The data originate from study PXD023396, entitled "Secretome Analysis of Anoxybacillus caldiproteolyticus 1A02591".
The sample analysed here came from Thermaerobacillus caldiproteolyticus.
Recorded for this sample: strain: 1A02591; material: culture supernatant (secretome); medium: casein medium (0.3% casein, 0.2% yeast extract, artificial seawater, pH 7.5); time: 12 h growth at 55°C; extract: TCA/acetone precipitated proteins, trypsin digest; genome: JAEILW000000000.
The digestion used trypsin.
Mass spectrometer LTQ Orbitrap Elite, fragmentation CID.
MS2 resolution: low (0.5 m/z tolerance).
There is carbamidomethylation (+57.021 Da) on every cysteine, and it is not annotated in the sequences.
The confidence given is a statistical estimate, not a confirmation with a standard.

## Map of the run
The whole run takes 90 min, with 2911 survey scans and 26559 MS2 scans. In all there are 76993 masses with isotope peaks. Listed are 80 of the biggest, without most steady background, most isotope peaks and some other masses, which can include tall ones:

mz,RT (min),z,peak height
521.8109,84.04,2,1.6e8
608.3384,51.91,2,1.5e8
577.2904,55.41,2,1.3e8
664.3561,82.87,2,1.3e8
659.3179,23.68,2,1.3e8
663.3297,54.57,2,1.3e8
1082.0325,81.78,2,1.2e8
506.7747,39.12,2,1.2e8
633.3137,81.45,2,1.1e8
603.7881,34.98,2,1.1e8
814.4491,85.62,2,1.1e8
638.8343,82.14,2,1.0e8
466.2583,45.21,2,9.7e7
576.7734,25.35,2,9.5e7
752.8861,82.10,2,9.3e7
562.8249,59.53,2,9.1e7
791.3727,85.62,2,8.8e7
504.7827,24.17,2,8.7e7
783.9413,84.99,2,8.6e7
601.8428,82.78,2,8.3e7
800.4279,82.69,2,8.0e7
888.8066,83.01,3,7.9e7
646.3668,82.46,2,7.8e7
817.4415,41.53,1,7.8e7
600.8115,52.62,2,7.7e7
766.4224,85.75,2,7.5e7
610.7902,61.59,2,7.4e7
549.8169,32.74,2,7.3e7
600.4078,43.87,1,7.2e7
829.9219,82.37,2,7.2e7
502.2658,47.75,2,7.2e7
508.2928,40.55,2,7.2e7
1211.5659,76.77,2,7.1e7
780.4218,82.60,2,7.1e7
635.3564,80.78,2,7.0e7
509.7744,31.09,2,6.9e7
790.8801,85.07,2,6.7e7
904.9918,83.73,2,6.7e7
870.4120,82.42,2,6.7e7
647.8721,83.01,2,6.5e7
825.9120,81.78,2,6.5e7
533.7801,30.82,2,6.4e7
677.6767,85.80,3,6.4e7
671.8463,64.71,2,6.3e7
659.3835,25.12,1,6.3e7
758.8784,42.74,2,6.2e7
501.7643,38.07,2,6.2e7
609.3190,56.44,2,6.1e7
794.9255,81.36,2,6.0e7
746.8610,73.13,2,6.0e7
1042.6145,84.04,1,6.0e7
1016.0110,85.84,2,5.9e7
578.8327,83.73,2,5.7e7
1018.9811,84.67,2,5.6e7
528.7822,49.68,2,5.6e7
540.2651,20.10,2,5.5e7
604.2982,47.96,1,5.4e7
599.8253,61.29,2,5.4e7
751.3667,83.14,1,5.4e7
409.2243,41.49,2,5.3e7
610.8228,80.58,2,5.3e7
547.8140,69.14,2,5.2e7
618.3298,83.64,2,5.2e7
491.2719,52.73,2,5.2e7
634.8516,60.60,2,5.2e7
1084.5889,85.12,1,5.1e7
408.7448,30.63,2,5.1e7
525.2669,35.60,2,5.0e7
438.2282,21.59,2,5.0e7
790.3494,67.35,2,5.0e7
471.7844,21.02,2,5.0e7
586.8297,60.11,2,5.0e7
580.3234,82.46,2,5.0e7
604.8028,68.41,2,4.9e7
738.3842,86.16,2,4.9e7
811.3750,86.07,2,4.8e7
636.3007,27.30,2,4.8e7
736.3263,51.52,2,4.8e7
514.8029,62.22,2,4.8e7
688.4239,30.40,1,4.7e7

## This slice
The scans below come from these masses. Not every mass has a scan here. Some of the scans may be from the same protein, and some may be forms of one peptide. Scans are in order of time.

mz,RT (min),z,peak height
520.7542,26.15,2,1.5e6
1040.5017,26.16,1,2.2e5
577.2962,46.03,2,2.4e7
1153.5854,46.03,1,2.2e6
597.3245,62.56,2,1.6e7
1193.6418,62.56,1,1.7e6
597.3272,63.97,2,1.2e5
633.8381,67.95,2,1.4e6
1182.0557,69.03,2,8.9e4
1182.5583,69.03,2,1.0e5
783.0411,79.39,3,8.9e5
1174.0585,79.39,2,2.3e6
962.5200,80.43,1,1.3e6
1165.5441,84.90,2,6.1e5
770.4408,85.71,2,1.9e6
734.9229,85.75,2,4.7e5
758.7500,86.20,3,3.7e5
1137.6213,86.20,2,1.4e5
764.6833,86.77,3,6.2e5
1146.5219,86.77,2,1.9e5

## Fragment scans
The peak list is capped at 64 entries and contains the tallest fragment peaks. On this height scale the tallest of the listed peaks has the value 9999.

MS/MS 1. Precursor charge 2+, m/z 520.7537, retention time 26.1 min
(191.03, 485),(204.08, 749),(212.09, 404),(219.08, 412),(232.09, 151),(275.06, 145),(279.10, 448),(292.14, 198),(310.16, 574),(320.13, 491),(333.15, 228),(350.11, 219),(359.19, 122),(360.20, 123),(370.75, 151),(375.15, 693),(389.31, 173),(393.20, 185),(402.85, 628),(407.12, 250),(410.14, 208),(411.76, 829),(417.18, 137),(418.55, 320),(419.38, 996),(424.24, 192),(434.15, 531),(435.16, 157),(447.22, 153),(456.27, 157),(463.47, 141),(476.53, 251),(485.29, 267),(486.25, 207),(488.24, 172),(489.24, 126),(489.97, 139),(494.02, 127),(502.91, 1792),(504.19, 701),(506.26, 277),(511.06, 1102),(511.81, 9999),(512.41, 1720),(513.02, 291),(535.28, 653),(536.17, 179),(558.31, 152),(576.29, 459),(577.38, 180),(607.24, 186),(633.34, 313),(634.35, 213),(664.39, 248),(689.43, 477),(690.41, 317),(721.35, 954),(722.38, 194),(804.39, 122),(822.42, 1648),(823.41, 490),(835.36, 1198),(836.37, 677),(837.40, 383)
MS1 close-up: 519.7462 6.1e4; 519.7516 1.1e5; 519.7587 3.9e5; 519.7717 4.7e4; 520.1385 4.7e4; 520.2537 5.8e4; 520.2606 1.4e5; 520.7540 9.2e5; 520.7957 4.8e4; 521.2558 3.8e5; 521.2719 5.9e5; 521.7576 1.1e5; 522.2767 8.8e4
Assigned peaks:
- 511.81: precursor-H2O^2
- 822.42: y8
- 721.35: y7
- 411.76: y8^2
- 535.28: y5
- 434.15: y4
- 320.13: b3
- 823.41: y8+i
- 191.03: a2
- 219.08: b2
- 506.26: b5
- 485.29: y9^2
- 664.39: y6
- 333.15: y3
- 722.38: y7+i
- 536.17: y5+i
- 435.16: y4+i
Likeliest peptide: AFTGETTTGR
Confidence: 0.99

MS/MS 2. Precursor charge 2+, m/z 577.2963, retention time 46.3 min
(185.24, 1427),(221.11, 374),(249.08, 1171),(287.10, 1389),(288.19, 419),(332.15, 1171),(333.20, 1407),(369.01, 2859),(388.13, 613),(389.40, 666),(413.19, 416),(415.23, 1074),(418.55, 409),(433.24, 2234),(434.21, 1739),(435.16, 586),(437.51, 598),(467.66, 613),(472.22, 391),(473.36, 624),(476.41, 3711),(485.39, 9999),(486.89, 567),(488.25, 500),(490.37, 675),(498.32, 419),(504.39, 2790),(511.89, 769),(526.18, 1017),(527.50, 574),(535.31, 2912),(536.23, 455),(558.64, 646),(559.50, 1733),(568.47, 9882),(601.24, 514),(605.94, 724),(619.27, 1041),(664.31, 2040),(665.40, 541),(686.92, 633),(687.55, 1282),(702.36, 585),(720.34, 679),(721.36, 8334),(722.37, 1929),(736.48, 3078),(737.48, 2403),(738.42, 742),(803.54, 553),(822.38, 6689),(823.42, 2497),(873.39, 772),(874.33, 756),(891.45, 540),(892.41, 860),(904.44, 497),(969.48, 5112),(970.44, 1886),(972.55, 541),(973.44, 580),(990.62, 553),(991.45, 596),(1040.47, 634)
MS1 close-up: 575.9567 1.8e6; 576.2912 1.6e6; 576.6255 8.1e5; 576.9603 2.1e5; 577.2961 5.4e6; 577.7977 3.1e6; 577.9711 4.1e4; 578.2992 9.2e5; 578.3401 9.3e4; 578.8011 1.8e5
Compared with scan 1, this peptide measures about 113.09 Da heavier. Shared peaks include that scan's y3, y4, y5, y6, y7, y8 and y9^2. Shifted by that mass: that scan's b2 to 332.15 (b3 here), b3 to 433.24 (b4 here), b5 to 619.27 (b6 here).
Assigned peaks:
- 485.39: y9^2
- 568.47: precursor-H2O^2
- 721.36: y7
- 822.38: y8
- 969.48: y9
- 476.41: y9-H2O^2
- 535.31: y5
- 823.42: y8+i
- 433.24: b4
- 664.31: y6
- 722.37: y7+i
- 970.44: y9+i
- 434.21: y4
- 185.24: b2
- 333.20: y3
- 332.15: b3
- 415.23: b4-H2O
- 619.27: b6
- 720.34: b7
- 490.37: b5
- 1040.47: y10
- 435.16: y4+i
- 702.36: b7-H2O
- 803.54: b8-H2O
- 665.40: y6+i
- 601.24: b6-H2O
- 904.44: b9-H2O
- 536.23: y5+i
- 472.22: b5-H2O
Likeliest peptide: IAFTGETTTGR
Confidence: 0.99

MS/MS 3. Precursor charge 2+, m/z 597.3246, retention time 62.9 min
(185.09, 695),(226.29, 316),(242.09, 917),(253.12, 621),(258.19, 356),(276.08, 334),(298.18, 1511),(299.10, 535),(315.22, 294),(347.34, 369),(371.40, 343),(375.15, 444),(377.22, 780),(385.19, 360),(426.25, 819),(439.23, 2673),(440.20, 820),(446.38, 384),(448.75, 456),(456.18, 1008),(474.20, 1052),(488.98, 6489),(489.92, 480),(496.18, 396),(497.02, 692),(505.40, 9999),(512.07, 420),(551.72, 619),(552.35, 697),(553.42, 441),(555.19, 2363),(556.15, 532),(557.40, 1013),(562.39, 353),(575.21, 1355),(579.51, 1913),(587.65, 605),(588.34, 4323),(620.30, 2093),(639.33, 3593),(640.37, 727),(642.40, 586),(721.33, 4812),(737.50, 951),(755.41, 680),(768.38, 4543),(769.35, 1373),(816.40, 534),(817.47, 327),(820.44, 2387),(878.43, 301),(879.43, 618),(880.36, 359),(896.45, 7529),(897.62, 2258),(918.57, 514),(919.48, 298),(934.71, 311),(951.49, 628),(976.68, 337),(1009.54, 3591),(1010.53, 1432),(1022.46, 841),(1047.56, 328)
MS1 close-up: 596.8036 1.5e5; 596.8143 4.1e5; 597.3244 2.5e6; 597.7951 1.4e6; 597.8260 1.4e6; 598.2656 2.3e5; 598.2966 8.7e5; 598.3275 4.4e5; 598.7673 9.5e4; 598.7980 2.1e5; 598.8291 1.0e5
Assigned peaks:
- 505.40: y8^2
- 896.45: y7
- 768.38: y6
- 588.34: precursor-H2O^2
- 639.33: y5
- 1009.54: y8
- 439.23: y3
- 555.19: b5
- 897.62: y7+i
- 298.18: b3
- 1010.53: y8+i
- 769.35: y6+i
- 737.50: b7-H2O
- 440.20: y3+i
- 426.25: b4
- 640.37: y5+i
- 552.35: y4
- 185.09: b2
- 755.41: b7
- 879.43: y7-NH3
- 642.40: b6
- 556.15: b5+i
- 918.57: b8
- 448.75: y7^2
- 880.36: y7-NH3+i
- 258.19: y2-H2O
- 276.08: y2
- 1047.56: b9
- 878.43: y7-H2O
- 919.48: b8+i
Likeliest peptide: ALIQESIYEK
Confidence: 0.99

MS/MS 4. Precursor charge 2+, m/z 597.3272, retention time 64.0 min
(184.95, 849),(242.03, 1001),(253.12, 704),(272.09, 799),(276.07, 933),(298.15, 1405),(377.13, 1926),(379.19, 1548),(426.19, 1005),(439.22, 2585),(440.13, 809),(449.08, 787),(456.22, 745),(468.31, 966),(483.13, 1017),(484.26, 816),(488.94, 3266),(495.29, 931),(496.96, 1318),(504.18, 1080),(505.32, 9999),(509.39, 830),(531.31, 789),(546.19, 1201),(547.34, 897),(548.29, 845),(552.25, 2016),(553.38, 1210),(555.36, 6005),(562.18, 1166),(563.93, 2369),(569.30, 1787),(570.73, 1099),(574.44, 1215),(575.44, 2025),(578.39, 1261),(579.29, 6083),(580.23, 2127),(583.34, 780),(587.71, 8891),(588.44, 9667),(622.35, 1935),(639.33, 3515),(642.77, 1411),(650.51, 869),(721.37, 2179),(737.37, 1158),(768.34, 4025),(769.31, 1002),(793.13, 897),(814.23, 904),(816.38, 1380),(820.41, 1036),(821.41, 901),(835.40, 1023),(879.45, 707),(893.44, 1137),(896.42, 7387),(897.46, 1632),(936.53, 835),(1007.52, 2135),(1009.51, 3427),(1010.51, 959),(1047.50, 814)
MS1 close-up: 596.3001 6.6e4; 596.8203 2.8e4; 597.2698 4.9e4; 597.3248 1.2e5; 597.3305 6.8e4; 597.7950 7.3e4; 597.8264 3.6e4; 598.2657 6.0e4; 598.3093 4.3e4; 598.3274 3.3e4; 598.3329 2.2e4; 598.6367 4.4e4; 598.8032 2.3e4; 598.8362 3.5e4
The same precursor as scan 3. Recurring here: scan 3's y3, y4, y5, y6, y7, y7^2, y8 and y8^2.
Assigned peaks:
- 505.32: y8^2
- 588.44: precursor-H2O^2
- 896.42: y7
- 555.36: b5
- 768.34: y6
- 639.33: y5
- 1009.51: y8
- 439.22: y3
- 552.25: y4
- 622.35: y5-NH3
- 897.46: y7+i
- 298.15: b3
- 737.37: b7-H2O
- 426.19: b4
- 769.31: y6+i
- 1010.51: y8+i
- 276.07: y2
- 1047.50: b9
- 440.13: y3+i
- 449.08: y7^2
- 879.45: y7-NH3
Likeliest peptide: ALIQESIYEK
Confidence: 0.99

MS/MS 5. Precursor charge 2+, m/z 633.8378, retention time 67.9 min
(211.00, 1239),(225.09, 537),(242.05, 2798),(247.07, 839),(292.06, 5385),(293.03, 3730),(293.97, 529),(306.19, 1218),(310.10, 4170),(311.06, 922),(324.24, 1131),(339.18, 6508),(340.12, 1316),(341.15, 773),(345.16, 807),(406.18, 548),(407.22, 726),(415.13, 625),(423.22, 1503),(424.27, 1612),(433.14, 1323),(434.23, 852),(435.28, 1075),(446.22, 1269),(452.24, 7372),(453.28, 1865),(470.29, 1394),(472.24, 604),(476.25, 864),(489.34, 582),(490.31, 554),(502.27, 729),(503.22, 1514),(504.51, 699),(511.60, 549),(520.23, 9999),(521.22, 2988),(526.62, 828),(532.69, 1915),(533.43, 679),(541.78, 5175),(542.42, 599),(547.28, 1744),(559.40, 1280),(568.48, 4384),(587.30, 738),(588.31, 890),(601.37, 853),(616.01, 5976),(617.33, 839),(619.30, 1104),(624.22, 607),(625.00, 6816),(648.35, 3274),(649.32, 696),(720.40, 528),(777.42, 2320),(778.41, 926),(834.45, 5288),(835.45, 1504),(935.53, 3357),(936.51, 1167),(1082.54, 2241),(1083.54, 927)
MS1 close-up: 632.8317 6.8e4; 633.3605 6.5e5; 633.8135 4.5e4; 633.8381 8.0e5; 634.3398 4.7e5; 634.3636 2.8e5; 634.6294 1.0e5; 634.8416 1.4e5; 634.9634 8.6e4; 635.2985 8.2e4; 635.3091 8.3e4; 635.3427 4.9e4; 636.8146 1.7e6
Relative to scan 2, this peptide measures about 113.08 Da heavier. The peaks in common include scan 2's b4, b5, b6 and b7. Moved by the same mass: that scan's y3 to 446.22 (y4 here), y4 to 547.28 (y5 here), y5 to 648.35 (y6 here), y6 to 777.42 (y7 here), y7 to 834.45 (y8 here).
Assigned peaks:
- 625.00: precursor-H2O^2
- 834.45: y8
- 541.78: y10^2
- 568.48: b11^2 or y11-H2O^2
- 935.53: y9
- 648.35: y6
- 777.42: y7
- 1082.54: y10
- 547.28: y5
- 835.45: y8+i
- 433.14: b4
- 446.22: y4
- 936.51: y9+i
- 619.30: b6
- 1083.54: y10+i
- 778.41: y7+i
- 601.37: b6-H2O
- 345.16: y3
- 649.32: y6+i
- 415.13: b4-H2O
- 472.24: b5-H2O
- 490.31: b5
- 720.40: b7
Likeliest peptide: IAFTGETTTGRL
Confidence: 0.99

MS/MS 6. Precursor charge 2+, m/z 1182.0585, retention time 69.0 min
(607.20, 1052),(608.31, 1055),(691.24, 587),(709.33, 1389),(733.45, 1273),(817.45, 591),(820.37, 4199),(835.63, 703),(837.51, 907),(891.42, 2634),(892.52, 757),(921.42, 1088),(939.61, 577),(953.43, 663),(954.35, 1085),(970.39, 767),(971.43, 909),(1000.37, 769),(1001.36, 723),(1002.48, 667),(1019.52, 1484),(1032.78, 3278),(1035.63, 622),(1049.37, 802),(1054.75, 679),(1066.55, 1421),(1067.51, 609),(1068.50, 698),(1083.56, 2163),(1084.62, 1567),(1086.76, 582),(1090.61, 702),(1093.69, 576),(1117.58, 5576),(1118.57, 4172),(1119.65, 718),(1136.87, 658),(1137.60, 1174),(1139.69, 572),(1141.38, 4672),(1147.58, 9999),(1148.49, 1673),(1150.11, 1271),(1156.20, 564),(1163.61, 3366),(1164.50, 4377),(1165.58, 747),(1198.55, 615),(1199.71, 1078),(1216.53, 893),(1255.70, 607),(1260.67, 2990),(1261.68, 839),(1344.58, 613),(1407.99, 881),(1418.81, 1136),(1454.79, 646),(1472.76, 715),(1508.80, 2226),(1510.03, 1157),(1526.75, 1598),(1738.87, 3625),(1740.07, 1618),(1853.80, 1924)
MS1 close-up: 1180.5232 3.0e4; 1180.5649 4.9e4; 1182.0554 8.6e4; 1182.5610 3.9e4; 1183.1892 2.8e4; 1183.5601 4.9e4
Assigned peaks:
- 1147.58: y11
- 820.37: y7
- 1738.87: y16
- 1032.78: y19^2
- 1260.67: y12
- 891.42: y8
- 1508.80: y14
- 1853.80: y17
- 1148.49: y11+i
- 1740.07: y16+i
- 1526.75: b15-NH3
- 1019.52: y9
- 709.33: b7-NH3
- 733.45: y6
- 608.31: b6-NH3
- 607.20: b6-H2O
- 837.51: b8-H2O
- 1216.53: b11
- 1261.68: y12+i
- 892.52: y8+i
- 1472.76: b14
- 1090.61: y10
- 1454.79: b14-H2O
- 1198.55: b11-H2O
- 1344.58: b13
- 1255.70: b12-H2O
Likeliest peptide: QGNPLDTETM(+15.99)IGAQASSEQLEK
Confidence: 0.99

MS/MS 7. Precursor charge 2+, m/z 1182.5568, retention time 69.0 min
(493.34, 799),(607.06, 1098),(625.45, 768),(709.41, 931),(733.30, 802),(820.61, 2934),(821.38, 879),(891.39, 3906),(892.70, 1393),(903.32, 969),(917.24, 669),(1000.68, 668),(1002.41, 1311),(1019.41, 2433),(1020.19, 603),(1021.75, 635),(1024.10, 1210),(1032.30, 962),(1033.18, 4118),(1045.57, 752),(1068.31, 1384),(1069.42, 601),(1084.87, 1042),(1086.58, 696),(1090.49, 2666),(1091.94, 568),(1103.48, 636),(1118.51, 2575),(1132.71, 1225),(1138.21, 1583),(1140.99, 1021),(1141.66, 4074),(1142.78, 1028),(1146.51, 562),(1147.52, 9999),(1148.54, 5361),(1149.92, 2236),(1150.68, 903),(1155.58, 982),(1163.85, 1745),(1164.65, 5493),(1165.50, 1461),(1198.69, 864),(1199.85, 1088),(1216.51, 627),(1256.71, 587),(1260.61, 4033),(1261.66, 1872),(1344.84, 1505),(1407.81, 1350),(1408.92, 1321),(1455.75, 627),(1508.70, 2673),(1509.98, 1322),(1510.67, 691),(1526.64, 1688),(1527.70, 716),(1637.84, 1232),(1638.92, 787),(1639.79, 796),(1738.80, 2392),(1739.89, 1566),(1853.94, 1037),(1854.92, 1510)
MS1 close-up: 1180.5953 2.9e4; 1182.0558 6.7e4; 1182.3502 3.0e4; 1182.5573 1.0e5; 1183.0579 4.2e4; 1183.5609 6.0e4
Assigned peaks:
- 1147.52: y11
- 1148.54: y11+i
- 1260.61: y12
- 891.39: y8
- 1508.70: y14
- 1090.49: y10
- 1118.51: y21^2
- 1019.41: y9
- 1738.80: y16
- 1261.66: y12+i
- 1526.64: b15-NH3
- 1739.89: y16+i
- 1407.81: y13
- 1408.92: y13+i
- 1002.41: y9-NH3
- 1637.84: y15
- 1853.94: y17
- 709.41: b7-NH3
- 733.30: y6
- 493.34: b5-NH3
- 1638.92: y15+i
- 625.45: b6
- 1527.70: b15-NH3+i
- 1086.58: b10-NH3
- 1103.48: b10
- 1216.51: b11
- 1455.75: b14-NH3
Likeliest peptide: QGNPLDTETM(+15.99)IGAQASSEQLEK via the M+1 peak
Confidence: 0.99

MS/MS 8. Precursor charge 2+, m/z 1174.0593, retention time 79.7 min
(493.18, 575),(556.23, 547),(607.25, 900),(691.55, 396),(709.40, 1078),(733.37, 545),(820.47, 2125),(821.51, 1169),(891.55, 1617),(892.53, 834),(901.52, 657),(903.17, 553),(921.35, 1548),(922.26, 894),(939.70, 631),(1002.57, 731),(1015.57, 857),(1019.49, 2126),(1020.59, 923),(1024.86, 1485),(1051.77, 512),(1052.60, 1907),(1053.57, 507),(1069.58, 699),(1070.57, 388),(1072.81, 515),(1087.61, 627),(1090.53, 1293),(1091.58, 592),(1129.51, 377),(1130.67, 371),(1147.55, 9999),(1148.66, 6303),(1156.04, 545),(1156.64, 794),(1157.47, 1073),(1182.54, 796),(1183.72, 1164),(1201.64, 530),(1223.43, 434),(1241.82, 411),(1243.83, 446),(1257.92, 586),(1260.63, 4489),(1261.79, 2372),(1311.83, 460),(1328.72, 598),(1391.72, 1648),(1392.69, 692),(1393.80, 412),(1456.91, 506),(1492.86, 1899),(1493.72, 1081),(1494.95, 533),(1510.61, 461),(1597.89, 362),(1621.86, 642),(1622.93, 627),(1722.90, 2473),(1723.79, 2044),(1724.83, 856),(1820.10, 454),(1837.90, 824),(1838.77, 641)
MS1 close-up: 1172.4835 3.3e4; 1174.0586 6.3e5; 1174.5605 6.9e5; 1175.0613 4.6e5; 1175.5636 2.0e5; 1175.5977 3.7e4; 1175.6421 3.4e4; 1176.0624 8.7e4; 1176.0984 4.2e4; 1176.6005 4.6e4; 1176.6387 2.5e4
Relative to scan 6, this peptide measures about 16.00 Da lighter. Shared peaks include scan 6's y6, y7, y8, y9, y10, y11 and y12. Moved by the same mass, divided by the ion's charge: scan 6's b13 to 1328.72, y14 to 1492.86, y16 to 1722.90, y17 to 1837.90, y19^2 to 1024.86.
Assigned peaks:
- 1147.55: y11
- 1148.66: y11+i
- 1260.63: y12
- 1722.90: y16
- 1261.79: y12+i
- 1019.49: y9
- 820.47: y7
- 1723.79: y16+i
- 1492.86: y14
- 1391.72: y13
- 891.55: y8
- 1024.86: y19^2
- 1090.53: y10
- 821.51: y7+i
- 1493.72: y14+i
- 709.40: b7-NH3
- 1020.59: y9+i
- 607.25: b6-H2O
- 1015.57: y19-H2O^2
- 892.53: y8+i
- 1837.90: y17
- 1182.54: b11-H2O
- 1002.57: y9-NH3
- 1069.58: b10-H2O
- 1392.69: y13+i
- 1621.86: y15
- 1838.77: y17+i
- 1087.61: b10
- 1622.93: y15+i
- 1328.72: b13
- 1091.58: y10+i
- 493.18: b5-NH3
- 733.37: y6
- 1129.51: y11-H2O
- 1597.89: b16-NH3
Likeliest peptide: QGNPLDTETMIGAQASSEQLEK
Confidence: 0.99

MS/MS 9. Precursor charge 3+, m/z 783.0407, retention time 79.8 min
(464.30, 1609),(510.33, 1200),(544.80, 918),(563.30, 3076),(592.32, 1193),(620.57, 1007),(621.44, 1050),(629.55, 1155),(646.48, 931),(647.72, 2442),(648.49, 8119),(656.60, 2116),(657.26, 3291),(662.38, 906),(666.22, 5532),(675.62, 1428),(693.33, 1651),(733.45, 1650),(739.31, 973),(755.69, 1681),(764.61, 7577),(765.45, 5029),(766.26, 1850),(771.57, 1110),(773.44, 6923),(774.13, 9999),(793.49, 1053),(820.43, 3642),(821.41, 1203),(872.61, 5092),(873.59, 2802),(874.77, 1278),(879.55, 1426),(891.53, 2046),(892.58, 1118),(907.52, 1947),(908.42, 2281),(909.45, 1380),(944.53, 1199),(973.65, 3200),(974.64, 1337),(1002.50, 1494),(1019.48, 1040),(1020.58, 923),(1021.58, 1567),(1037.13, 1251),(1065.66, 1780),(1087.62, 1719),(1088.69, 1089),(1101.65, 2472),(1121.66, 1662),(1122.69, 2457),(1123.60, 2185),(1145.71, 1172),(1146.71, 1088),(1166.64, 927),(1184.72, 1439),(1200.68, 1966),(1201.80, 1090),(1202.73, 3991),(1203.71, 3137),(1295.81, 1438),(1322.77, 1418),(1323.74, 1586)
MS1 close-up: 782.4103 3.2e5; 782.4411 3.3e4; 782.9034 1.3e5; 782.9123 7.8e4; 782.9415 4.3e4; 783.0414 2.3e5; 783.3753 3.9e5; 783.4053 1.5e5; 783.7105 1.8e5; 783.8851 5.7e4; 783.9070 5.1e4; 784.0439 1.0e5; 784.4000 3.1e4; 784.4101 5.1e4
Same neutral mass as scan 8, at another charge and at about the same time. Shared peaks include scan 8's b10, y6, y7, y8 and y9.
Assigned peaks:
- 764.61: b15^2
- 820.43: y7
- 891.53: y8
- 1200.68: b11
- 1087.62: b10
- 733.45: y6
- 1002.50: y9-NH3
- 821.41: y7+i
- 510.33: b5
- 629.55: b12^2
- 892.58: y8+i
- 1201.80: b11+i
- 1088.69: b10+i
- 1019.48: y9
- 620.57: b12-H2O^2
- 646.48: y5
Likeliest peptide: QGNPLDTETMIGAQASSEQLEK
Confidence: 0.90

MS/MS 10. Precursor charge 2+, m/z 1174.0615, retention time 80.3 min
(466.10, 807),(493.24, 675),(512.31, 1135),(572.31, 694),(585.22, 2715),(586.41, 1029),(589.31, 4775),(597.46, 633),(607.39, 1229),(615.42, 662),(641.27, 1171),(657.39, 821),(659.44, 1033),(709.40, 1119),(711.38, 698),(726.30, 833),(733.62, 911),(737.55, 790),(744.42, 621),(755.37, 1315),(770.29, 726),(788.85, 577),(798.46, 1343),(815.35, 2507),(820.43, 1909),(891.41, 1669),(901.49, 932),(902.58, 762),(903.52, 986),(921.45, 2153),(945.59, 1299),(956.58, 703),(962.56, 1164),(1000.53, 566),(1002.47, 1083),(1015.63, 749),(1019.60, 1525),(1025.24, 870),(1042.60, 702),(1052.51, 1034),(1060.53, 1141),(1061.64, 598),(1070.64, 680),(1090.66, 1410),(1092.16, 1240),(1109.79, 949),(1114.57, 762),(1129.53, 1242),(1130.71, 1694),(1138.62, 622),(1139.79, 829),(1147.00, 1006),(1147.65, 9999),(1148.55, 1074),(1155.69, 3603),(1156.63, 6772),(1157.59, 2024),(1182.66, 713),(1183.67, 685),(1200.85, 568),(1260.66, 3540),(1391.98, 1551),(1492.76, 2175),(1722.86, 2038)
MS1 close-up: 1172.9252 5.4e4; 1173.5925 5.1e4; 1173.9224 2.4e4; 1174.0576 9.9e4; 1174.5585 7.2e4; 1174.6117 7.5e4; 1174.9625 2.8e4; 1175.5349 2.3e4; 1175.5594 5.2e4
Same precursor as scan 8. Shared peaks include scan 8's y7, y8, y9, y10, y11, y12, y14 and y16.
Assigned peaks:
- 1147.65: y11
- 1260.66: y12
- 1492.76: y14
- 1722.86: y16
- 820.43: y7
- 891.41: y8
- 1019.60: y9
- 1090.66: y10
- 1129.53: y11-H2O
- 607.39: b6-H2O
- 709.40: b7-NH3
- 1002.47: y9-NH3
- 1148.55: y11+i
- 726.30: b7
- 1015.63: y19-H2O^2
- 1182.66: b11-H2O
- 956.58: b9
- 1070.64: b10-NH3
- 493.24: b5-NH3
- 597.46: a6
Likeliest peptide: QGNPLDTETMIGAQASSEQLEK
Confidence: 0.99

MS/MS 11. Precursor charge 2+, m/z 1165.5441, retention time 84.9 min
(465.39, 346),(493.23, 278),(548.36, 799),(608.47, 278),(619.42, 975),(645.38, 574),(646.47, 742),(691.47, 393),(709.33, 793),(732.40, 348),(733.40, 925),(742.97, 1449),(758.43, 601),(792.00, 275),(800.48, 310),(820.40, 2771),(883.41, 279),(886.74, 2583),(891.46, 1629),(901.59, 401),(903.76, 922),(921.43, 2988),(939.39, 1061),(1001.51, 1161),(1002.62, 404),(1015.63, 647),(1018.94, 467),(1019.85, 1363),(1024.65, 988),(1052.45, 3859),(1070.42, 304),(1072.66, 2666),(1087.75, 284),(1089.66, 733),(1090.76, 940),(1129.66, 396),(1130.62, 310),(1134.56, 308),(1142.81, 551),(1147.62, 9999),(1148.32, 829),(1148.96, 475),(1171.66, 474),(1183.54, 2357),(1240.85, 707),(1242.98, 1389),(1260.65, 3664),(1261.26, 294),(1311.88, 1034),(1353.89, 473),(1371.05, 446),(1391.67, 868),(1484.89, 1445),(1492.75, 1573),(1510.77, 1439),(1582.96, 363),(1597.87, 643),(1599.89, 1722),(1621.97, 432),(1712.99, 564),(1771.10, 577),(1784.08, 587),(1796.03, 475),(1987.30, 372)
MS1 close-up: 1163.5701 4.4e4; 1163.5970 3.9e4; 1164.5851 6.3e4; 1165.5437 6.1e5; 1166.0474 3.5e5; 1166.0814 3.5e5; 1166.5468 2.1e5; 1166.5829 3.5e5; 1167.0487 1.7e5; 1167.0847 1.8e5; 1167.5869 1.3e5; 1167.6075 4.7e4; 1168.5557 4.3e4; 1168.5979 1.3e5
Against scan 9, the neutral mass is about 17.03 Da lighter. Shared peaks include that scan's y5, y6 and y8. Moved by the same mass: that scan's b5 to 493.23, b10 to 1070.42, b11 to 1183.54.
Assigned peaks:
- 1147.62: y11
- 1052.45: b10-H2O
- 1260.65: y12
- 921.43: b9-H2O
- 820.40: y7 or b8-H2O
- 1072.66: y20-H2O^2 or y10-H2O
- 1183.54: b11
- 891.46: y8
- 1492.75: y14
- 1510.77: b15
- 1001.51: y9-H2O
- 939.39: b9
- 1024.65: y19^2
- 733.40: y6
- 1391.67: y13
- 709.33: b7
- 646.47: y5
- 1015.63: y19-H2O^2
- 1597.87: b16
- 1002.62: y9-H2O+i
- 1129.66: y11-H2O
- 691.47: b7-H2O
- 465.39: a5
- 1070.42: b10
- 493.23: b5
- 608.47: b6
Likeliest peptide: (-17.03)-QGNPLDTETMIGAQASSEQLEK
Confidence: 0.99

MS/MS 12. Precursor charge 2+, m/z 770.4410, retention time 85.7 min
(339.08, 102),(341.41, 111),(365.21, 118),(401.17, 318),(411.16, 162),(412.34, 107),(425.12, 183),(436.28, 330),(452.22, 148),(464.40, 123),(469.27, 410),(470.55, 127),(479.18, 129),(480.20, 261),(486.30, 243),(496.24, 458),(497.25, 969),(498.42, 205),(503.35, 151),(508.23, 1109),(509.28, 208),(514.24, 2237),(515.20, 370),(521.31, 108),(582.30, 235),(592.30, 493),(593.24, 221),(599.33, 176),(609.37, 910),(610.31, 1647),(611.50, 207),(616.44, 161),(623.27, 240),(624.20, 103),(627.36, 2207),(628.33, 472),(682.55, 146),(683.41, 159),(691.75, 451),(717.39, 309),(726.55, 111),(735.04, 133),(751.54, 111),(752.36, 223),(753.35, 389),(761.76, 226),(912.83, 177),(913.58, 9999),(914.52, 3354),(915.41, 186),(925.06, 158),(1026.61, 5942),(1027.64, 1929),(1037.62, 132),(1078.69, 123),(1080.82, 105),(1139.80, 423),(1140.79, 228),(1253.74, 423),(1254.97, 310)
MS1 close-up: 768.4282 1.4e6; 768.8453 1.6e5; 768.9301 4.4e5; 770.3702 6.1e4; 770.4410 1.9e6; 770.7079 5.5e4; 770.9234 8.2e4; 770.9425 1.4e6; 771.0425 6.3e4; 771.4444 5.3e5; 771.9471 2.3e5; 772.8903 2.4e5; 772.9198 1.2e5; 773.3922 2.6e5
Assigned peaks:
- 913.58: y9
- 1026.61: y10
- 914.52: y9+i
- 514.24: b5
- 627.36: b6
- 1027.64: y10+i
- 610.31: b6-NH3
- 497.25: b5-NH3
- 609.37: b6-H2O
- 628.33: b6+i
- 496.24: b5-H2O
- 1139.80: y11
- 1253.74: y12
- 515.20: b5+i
- 401.17: b4
- 717.39: y7
- 1140.79: y11+i
- 611.50: b6-NH3+i
- 498.42: b5-NH3+i
- 1037.62: b10
Likeliest peptide: ASQNIIPVTLELGGK
Confidence: 0.99

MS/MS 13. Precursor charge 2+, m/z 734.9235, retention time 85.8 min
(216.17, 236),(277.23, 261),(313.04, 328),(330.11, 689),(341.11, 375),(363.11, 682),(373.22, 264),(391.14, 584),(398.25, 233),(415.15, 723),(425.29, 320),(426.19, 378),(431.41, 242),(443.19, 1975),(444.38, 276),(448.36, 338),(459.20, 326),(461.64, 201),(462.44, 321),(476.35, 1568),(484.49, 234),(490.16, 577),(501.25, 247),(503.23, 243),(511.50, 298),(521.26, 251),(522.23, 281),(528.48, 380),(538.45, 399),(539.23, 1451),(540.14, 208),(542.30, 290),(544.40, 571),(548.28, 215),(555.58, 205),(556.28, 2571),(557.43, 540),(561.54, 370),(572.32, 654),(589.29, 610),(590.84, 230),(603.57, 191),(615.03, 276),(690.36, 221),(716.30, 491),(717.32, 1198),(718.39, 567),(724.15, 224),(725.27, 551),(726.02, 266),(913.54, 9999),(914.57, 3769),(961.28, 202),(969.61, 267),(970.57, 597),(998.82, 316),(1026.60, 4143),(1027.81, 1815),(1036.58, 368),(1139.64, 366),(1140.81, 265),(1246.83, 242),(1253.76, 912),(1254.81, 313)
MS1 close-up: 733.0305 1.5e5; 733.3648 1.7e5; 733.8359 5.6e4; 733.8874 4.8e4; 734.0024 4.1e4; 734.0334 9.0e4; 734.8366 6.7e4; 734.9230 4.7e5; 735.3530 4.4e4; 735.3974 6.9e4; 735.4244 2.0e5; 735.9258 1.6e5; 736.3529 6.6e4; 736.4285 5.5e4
Against scan 12, the neutral mass is about 71.04 Da lighter. Shared peaks include that scan's y7, y9, y10, y11 and y12. Shifted by that mass: scan 12's b4 to 330.11 (b3 here), b5 to 443.19 (b4 here), b6 to 556.28 (b5 here).
Assigned peaks:
- 913.54: y9
- 1026.60: y10
- 914.57: y9+i
- 556.28: b5
- 443.19: b4
- 539.23: b5-NH3
- 717.32: y7
- 1253.76: y12
- 415.15: a4
- 330.11: b3
- 718.39: y7+i
- 557.43: b5+i
- 426.19: b4-NH3
- 1139.64: y11
- 313.04: b3-NH3
- 425.29: b4-H2O
- 1254.81: y12+i
- 444.38: b4+i
- 1140.81: y11+i
- 503.23: y5
- 216.17: b2
- 540.14: b5-NH3+i
Likeliest peptide: SQNIIPVTLELGGK
Confidence: 0.90

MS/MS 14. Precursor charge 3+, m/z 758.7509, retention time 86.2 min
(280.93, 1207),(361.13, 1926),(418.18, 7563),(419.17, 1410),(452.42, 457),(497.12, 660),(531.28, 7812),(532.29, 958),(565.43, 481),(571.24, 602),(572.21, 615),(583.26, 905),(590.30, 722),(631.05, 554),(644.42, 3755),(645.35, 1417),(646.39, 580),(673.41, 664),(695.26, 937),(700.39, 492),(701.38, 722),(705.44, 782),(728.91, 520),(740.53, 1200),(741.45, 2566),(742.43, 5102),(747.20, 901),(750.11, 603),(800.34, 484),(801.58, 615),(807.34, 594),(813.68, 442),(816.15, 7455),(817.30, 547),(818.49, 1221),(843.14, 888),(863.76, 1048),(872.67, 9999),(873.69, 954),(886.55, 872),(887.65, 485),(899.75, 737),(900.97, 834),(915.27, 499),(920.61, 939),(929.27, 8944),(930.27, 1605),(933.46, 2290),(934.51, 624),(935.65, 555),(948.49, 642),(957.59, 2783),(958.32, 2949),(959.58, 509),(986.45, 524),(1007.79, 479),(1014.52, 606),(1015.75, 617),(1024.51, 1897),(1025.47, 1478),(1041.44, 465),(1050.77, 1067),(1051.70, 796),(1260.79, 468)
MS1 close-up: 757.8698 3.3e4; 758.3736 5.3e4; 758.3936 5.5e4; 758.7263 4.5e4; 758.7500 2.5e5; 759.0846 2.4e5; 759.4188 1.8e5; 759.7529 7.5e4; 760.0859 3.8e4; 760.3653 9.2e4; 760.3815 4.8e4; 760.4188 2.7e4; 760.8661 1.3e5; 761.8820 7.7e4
Assigned peaks:
- 872.67: b16^2
- 929.27: b17^2
- 531.28: y5
- 418.18: y4
- 816.15: b15^2
- 644.42: y6
- 957.59: y9
- 361.13: y3
- 1024.51: y19^2
- 645.35: y6+i
- 419.17: y4+i
- 818.49: b7
- 740.53: y7-NH3
- 1050.77: b20^2
- 863.76: b16-H2O^2
- 532.29: y5+i
- 695.26: b13^2
- 843.14: y16^2
- 886.55: y8
- 705.44: b6
- 899.75: y17^2
- 590.30: b5
- 948.49: b18-H2O^2
- 1014.52: y10
- 631.05: b11^2
- 728.91: y14^2
- 700.39: y13^2
- 887.65: y8+i
- 1260.79: b11
Likeliest peptide: ILSYIDIGKQEGAELLIGGER
Confidence: 0.99

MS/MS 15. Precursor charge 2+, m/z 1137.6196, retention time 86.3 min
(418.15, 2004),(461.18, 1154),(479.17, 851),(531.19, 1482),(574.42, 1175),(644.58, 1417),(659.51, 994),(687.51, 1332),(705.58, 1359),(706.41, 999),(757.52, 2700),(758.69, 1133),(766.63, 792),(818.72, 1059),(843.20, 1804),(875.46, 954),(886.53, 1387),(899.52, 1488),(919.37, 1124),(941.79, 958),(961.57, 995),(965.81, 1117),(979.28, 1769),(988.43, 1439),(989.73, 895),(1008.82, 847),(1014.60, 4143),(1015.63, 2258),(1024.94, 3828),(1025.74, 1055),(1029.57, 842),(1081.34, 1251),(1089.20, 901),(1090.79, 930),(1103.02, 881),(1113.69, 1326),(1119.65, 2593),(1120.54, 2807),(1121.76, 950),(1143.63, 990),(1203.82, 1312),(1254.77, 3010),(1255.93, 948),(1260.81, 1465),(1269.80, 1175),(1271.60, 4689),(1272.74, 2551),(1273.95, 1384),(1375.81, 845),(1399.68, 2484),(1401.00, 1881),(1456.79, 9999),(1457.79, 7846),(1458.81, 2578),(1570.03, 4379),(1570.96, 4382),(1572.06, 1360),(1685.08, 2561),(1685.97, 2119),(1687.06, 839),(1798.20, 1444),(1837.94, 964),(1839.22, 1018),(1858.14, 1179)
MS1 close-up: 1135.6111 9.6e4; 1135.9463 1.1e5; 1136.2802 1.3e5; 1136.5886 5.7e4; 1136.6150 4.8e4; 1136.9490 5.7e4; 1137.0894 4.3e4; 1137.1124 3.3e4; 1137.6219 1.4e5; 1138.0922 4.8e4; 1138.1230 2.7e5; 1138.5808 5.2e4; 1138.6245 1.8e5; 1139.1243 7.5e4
The same neutral mass as scan 14, in a different charge state and at about the same time. The peaks in common include scan 14's y4, y5, y6, y8, y10, y16^2, y17^2 and y19^2.
Assigned peaks:
- 1456.79: y14
- 1457.79: y14+i
- 1271.60: y12
- 1570.96: y15+i
- 1570.03: y15
- 1014.60: y10
- 1024.94: y19^2
- 757.52: y7
- 1685.08: y16
- 1272.74: y12+i
- 1399.68: y13
- 1015.63: y10+i
- 1685.97: y16+i
- 418.15: y4
- 843.20: y16^2
- 899.52: y17^2
- 531.19: y5
- 1260.81: b11
- 1798.20: y17
- 644.58: y6
- 886.53: y8
- 705.58: b6
- 687.51: b6-H2O
- 1113.69: b10-H2O
- 1081.34: y20^2
- 758.69: y7+i
- 818.72: b7
- 659.51: b12^2
- 1143.63: y11
- 875.46: b8
Likeliest peptide: ILSYIDIGKQEGAELLIGGER
Confidence: 0.99

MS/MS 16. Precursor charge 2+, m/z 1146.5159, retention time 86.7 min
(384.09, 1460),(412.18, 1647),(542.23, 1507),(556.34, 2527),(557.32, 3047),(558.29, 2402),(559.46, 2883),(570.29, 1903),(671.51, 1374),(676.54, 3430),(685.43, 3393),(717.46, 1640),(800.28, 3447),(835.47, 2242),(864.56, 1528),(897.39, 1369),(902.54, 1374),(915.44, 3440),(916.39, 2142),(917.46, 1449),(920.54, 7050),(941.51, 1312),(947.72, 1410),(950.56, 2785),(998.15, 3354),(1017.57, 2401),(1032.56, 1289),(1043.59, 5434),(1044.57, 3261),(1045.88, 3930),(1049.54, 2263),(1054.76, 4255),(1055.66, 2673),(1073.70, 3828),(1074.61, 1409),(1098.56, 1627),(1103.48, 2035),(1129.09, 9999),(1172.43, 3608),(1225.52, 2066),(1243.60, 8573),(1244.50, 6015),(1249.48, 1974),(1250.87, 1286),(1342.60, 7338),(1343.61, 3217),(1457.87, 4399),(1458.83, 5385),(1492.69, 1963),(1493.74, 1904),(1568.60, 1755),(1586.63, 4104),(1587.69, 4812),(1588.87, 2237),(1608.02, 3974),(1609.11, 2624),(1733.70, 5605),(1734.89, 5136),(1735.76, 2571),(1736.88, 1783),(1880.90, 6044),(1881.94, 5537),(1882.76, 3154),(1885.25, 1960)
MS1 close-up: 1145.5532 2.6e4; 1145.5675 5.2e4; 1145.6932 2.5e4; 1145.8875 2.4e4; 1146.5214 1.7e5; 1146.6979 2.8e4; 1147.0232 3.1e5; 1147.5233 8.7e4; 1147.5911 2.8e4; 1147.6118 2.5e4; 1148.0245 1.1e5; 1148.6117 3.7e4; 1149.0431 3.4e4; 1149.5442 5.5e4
Assigned peaks:
- 1243.60: y10
- 1342.60: y11
- 1880.90: y15
- 1244.50: y10+i
- 1733.70: y14
- 1881.94: y15+i
- 1043.59: y8
- 1734.89: y14+i
- 1587.69: y13+i
- 1457.87: y12
- 1054.76: y17^2
- 1586.63: y13
- 1608.02: b14
- 1073.70: b18^2
- 1172.43: y9
- 800.28: y6
- 915.44: y7
- 685.43: y5
- 1044.57: y8+i
- 1343.61: y11+i
- 559.46: b5
- 950.56: b8
- 1609.11: b14+i
- 556.34: y4
- 1049.54: b9
- 835.47: b7
- 916.39: y7+i
- 1225.52: y10-H2O
- 1103.48: b10-NH3 or y18^2
- 1249.48: b11
- 1492.69: b13
- 1493.74: b13+i
- 412.18: b4
- 542.23: b5-NH3
- 384.09: a4
- 897.39: y7-H2O
- 1032.56: b9-NH3
Likeliest peptide: SPNIFFEDVAEKDDEFFDK
Confidence: 0.99

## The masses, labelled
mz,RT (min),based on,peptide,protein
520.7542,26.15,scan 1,AFTGETTTGR,Putative aldehyde dehydrogenase AldA (A0A7W0BY09)
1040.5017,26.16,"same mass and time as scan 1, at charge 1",AFTGETTTGR,Putative aldehyde dehydrogenase AldA (A0A7W0BY09)
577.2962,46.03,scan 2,IAFTGETTTGR,Putative aldehyde dehydrogenase AldA (A0A7W0BY09)
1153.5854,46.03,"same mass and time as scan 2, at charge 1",IAFTGETTTGR,Putative aldehyde dehydrogenase AldA (A0A7W0BY09)
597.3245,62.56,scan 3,ALIQESIYEK,Putative aldehyde dehydrogenase AldA (A0A7W0BY09)
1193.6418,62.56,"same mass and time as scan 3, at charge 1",ALIQESIYEK,Putative aldehyde dehydrogenase AldA (A0A7W0BY09)
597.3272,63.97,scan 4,ALIQESIYEK,Putative aldehyde dehydrogenase AldA (A0A7W0BY09)
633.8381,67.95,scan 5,IAFTGETTTGRL,Putative aldehyde dehydrogenase AldA (A0A7W0BY09)
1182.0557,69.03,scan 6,QGNPLDTETM(+15.99)IGAQASSEQLEK,Putative aldehyde dehydrogenase AldA (A0A7W0BY09)
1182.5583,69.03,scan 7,QGNPLDTETM(+15.99)IGAQASSEQLEK via the M+1 peak,Putative aldehyde dehydrogenase AldA (A0A7W0BY09)
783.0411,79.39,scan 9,QGNPLDTETMIGAQASSEQLEK,Putative aldehyde dehydrogenase AldA (A0A7W0BY09)
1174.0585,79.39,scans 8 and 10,QGNPLDTETMIGAQASSEQLEK,Putative aldehyde dehydrogenase AldA (A0A7W0BY09)
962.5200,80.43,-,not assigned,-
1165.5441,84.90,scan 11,(-17.03)-QGNPLDTETMIGAQASSEQLEK,Putative aldehyde dehydrogenase AldA (A0A7W0BY09)
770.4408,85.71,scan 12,ASQNIIPVTLELGGK,Putative aldehyde dehydrogenase AldA (A0A7W0BY09)
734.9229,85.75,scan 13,SQNIIPVTLELGGK,Putative aldehyde dehydrogenase AldA (A0A7W0BY09)
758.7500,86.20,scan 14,ILSYIDIGKQEGAELLIGGER,Putative aldehyde dehydrogenase AldA (A0A7W0BY09)
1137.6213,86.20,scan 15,ILSYIDIGKQEGAELLIGGER,Putative aldehyde dehydrogenase AldA (A0A7W0BY09)
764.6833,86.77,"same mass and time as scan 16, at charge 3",SPNIFFEDVAEKDDEFFDK,Putative aldehyde dehydrogenase AldA (A0A7W0BY09)
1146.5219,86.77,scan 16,SPNIFFEDVAEKDDEFFDK,Putative aldehyde dehydrogenase AldA (A0A7W0BY09)

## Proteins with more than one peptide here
- Scans 1, 2, 3, 4, 5, 6, 7, 8, 9, 10, 11, 12, 13, 14, 15 and 16: 9 peptides of Putative aldehyde dehydrogenase AldA (HNR31_001308, A0A7W0BY09, Thermaerobacillus caldiproteolyticus). These scans cover residues 236-247, 252-285, 307-316 and 330-372 of its 506 residues.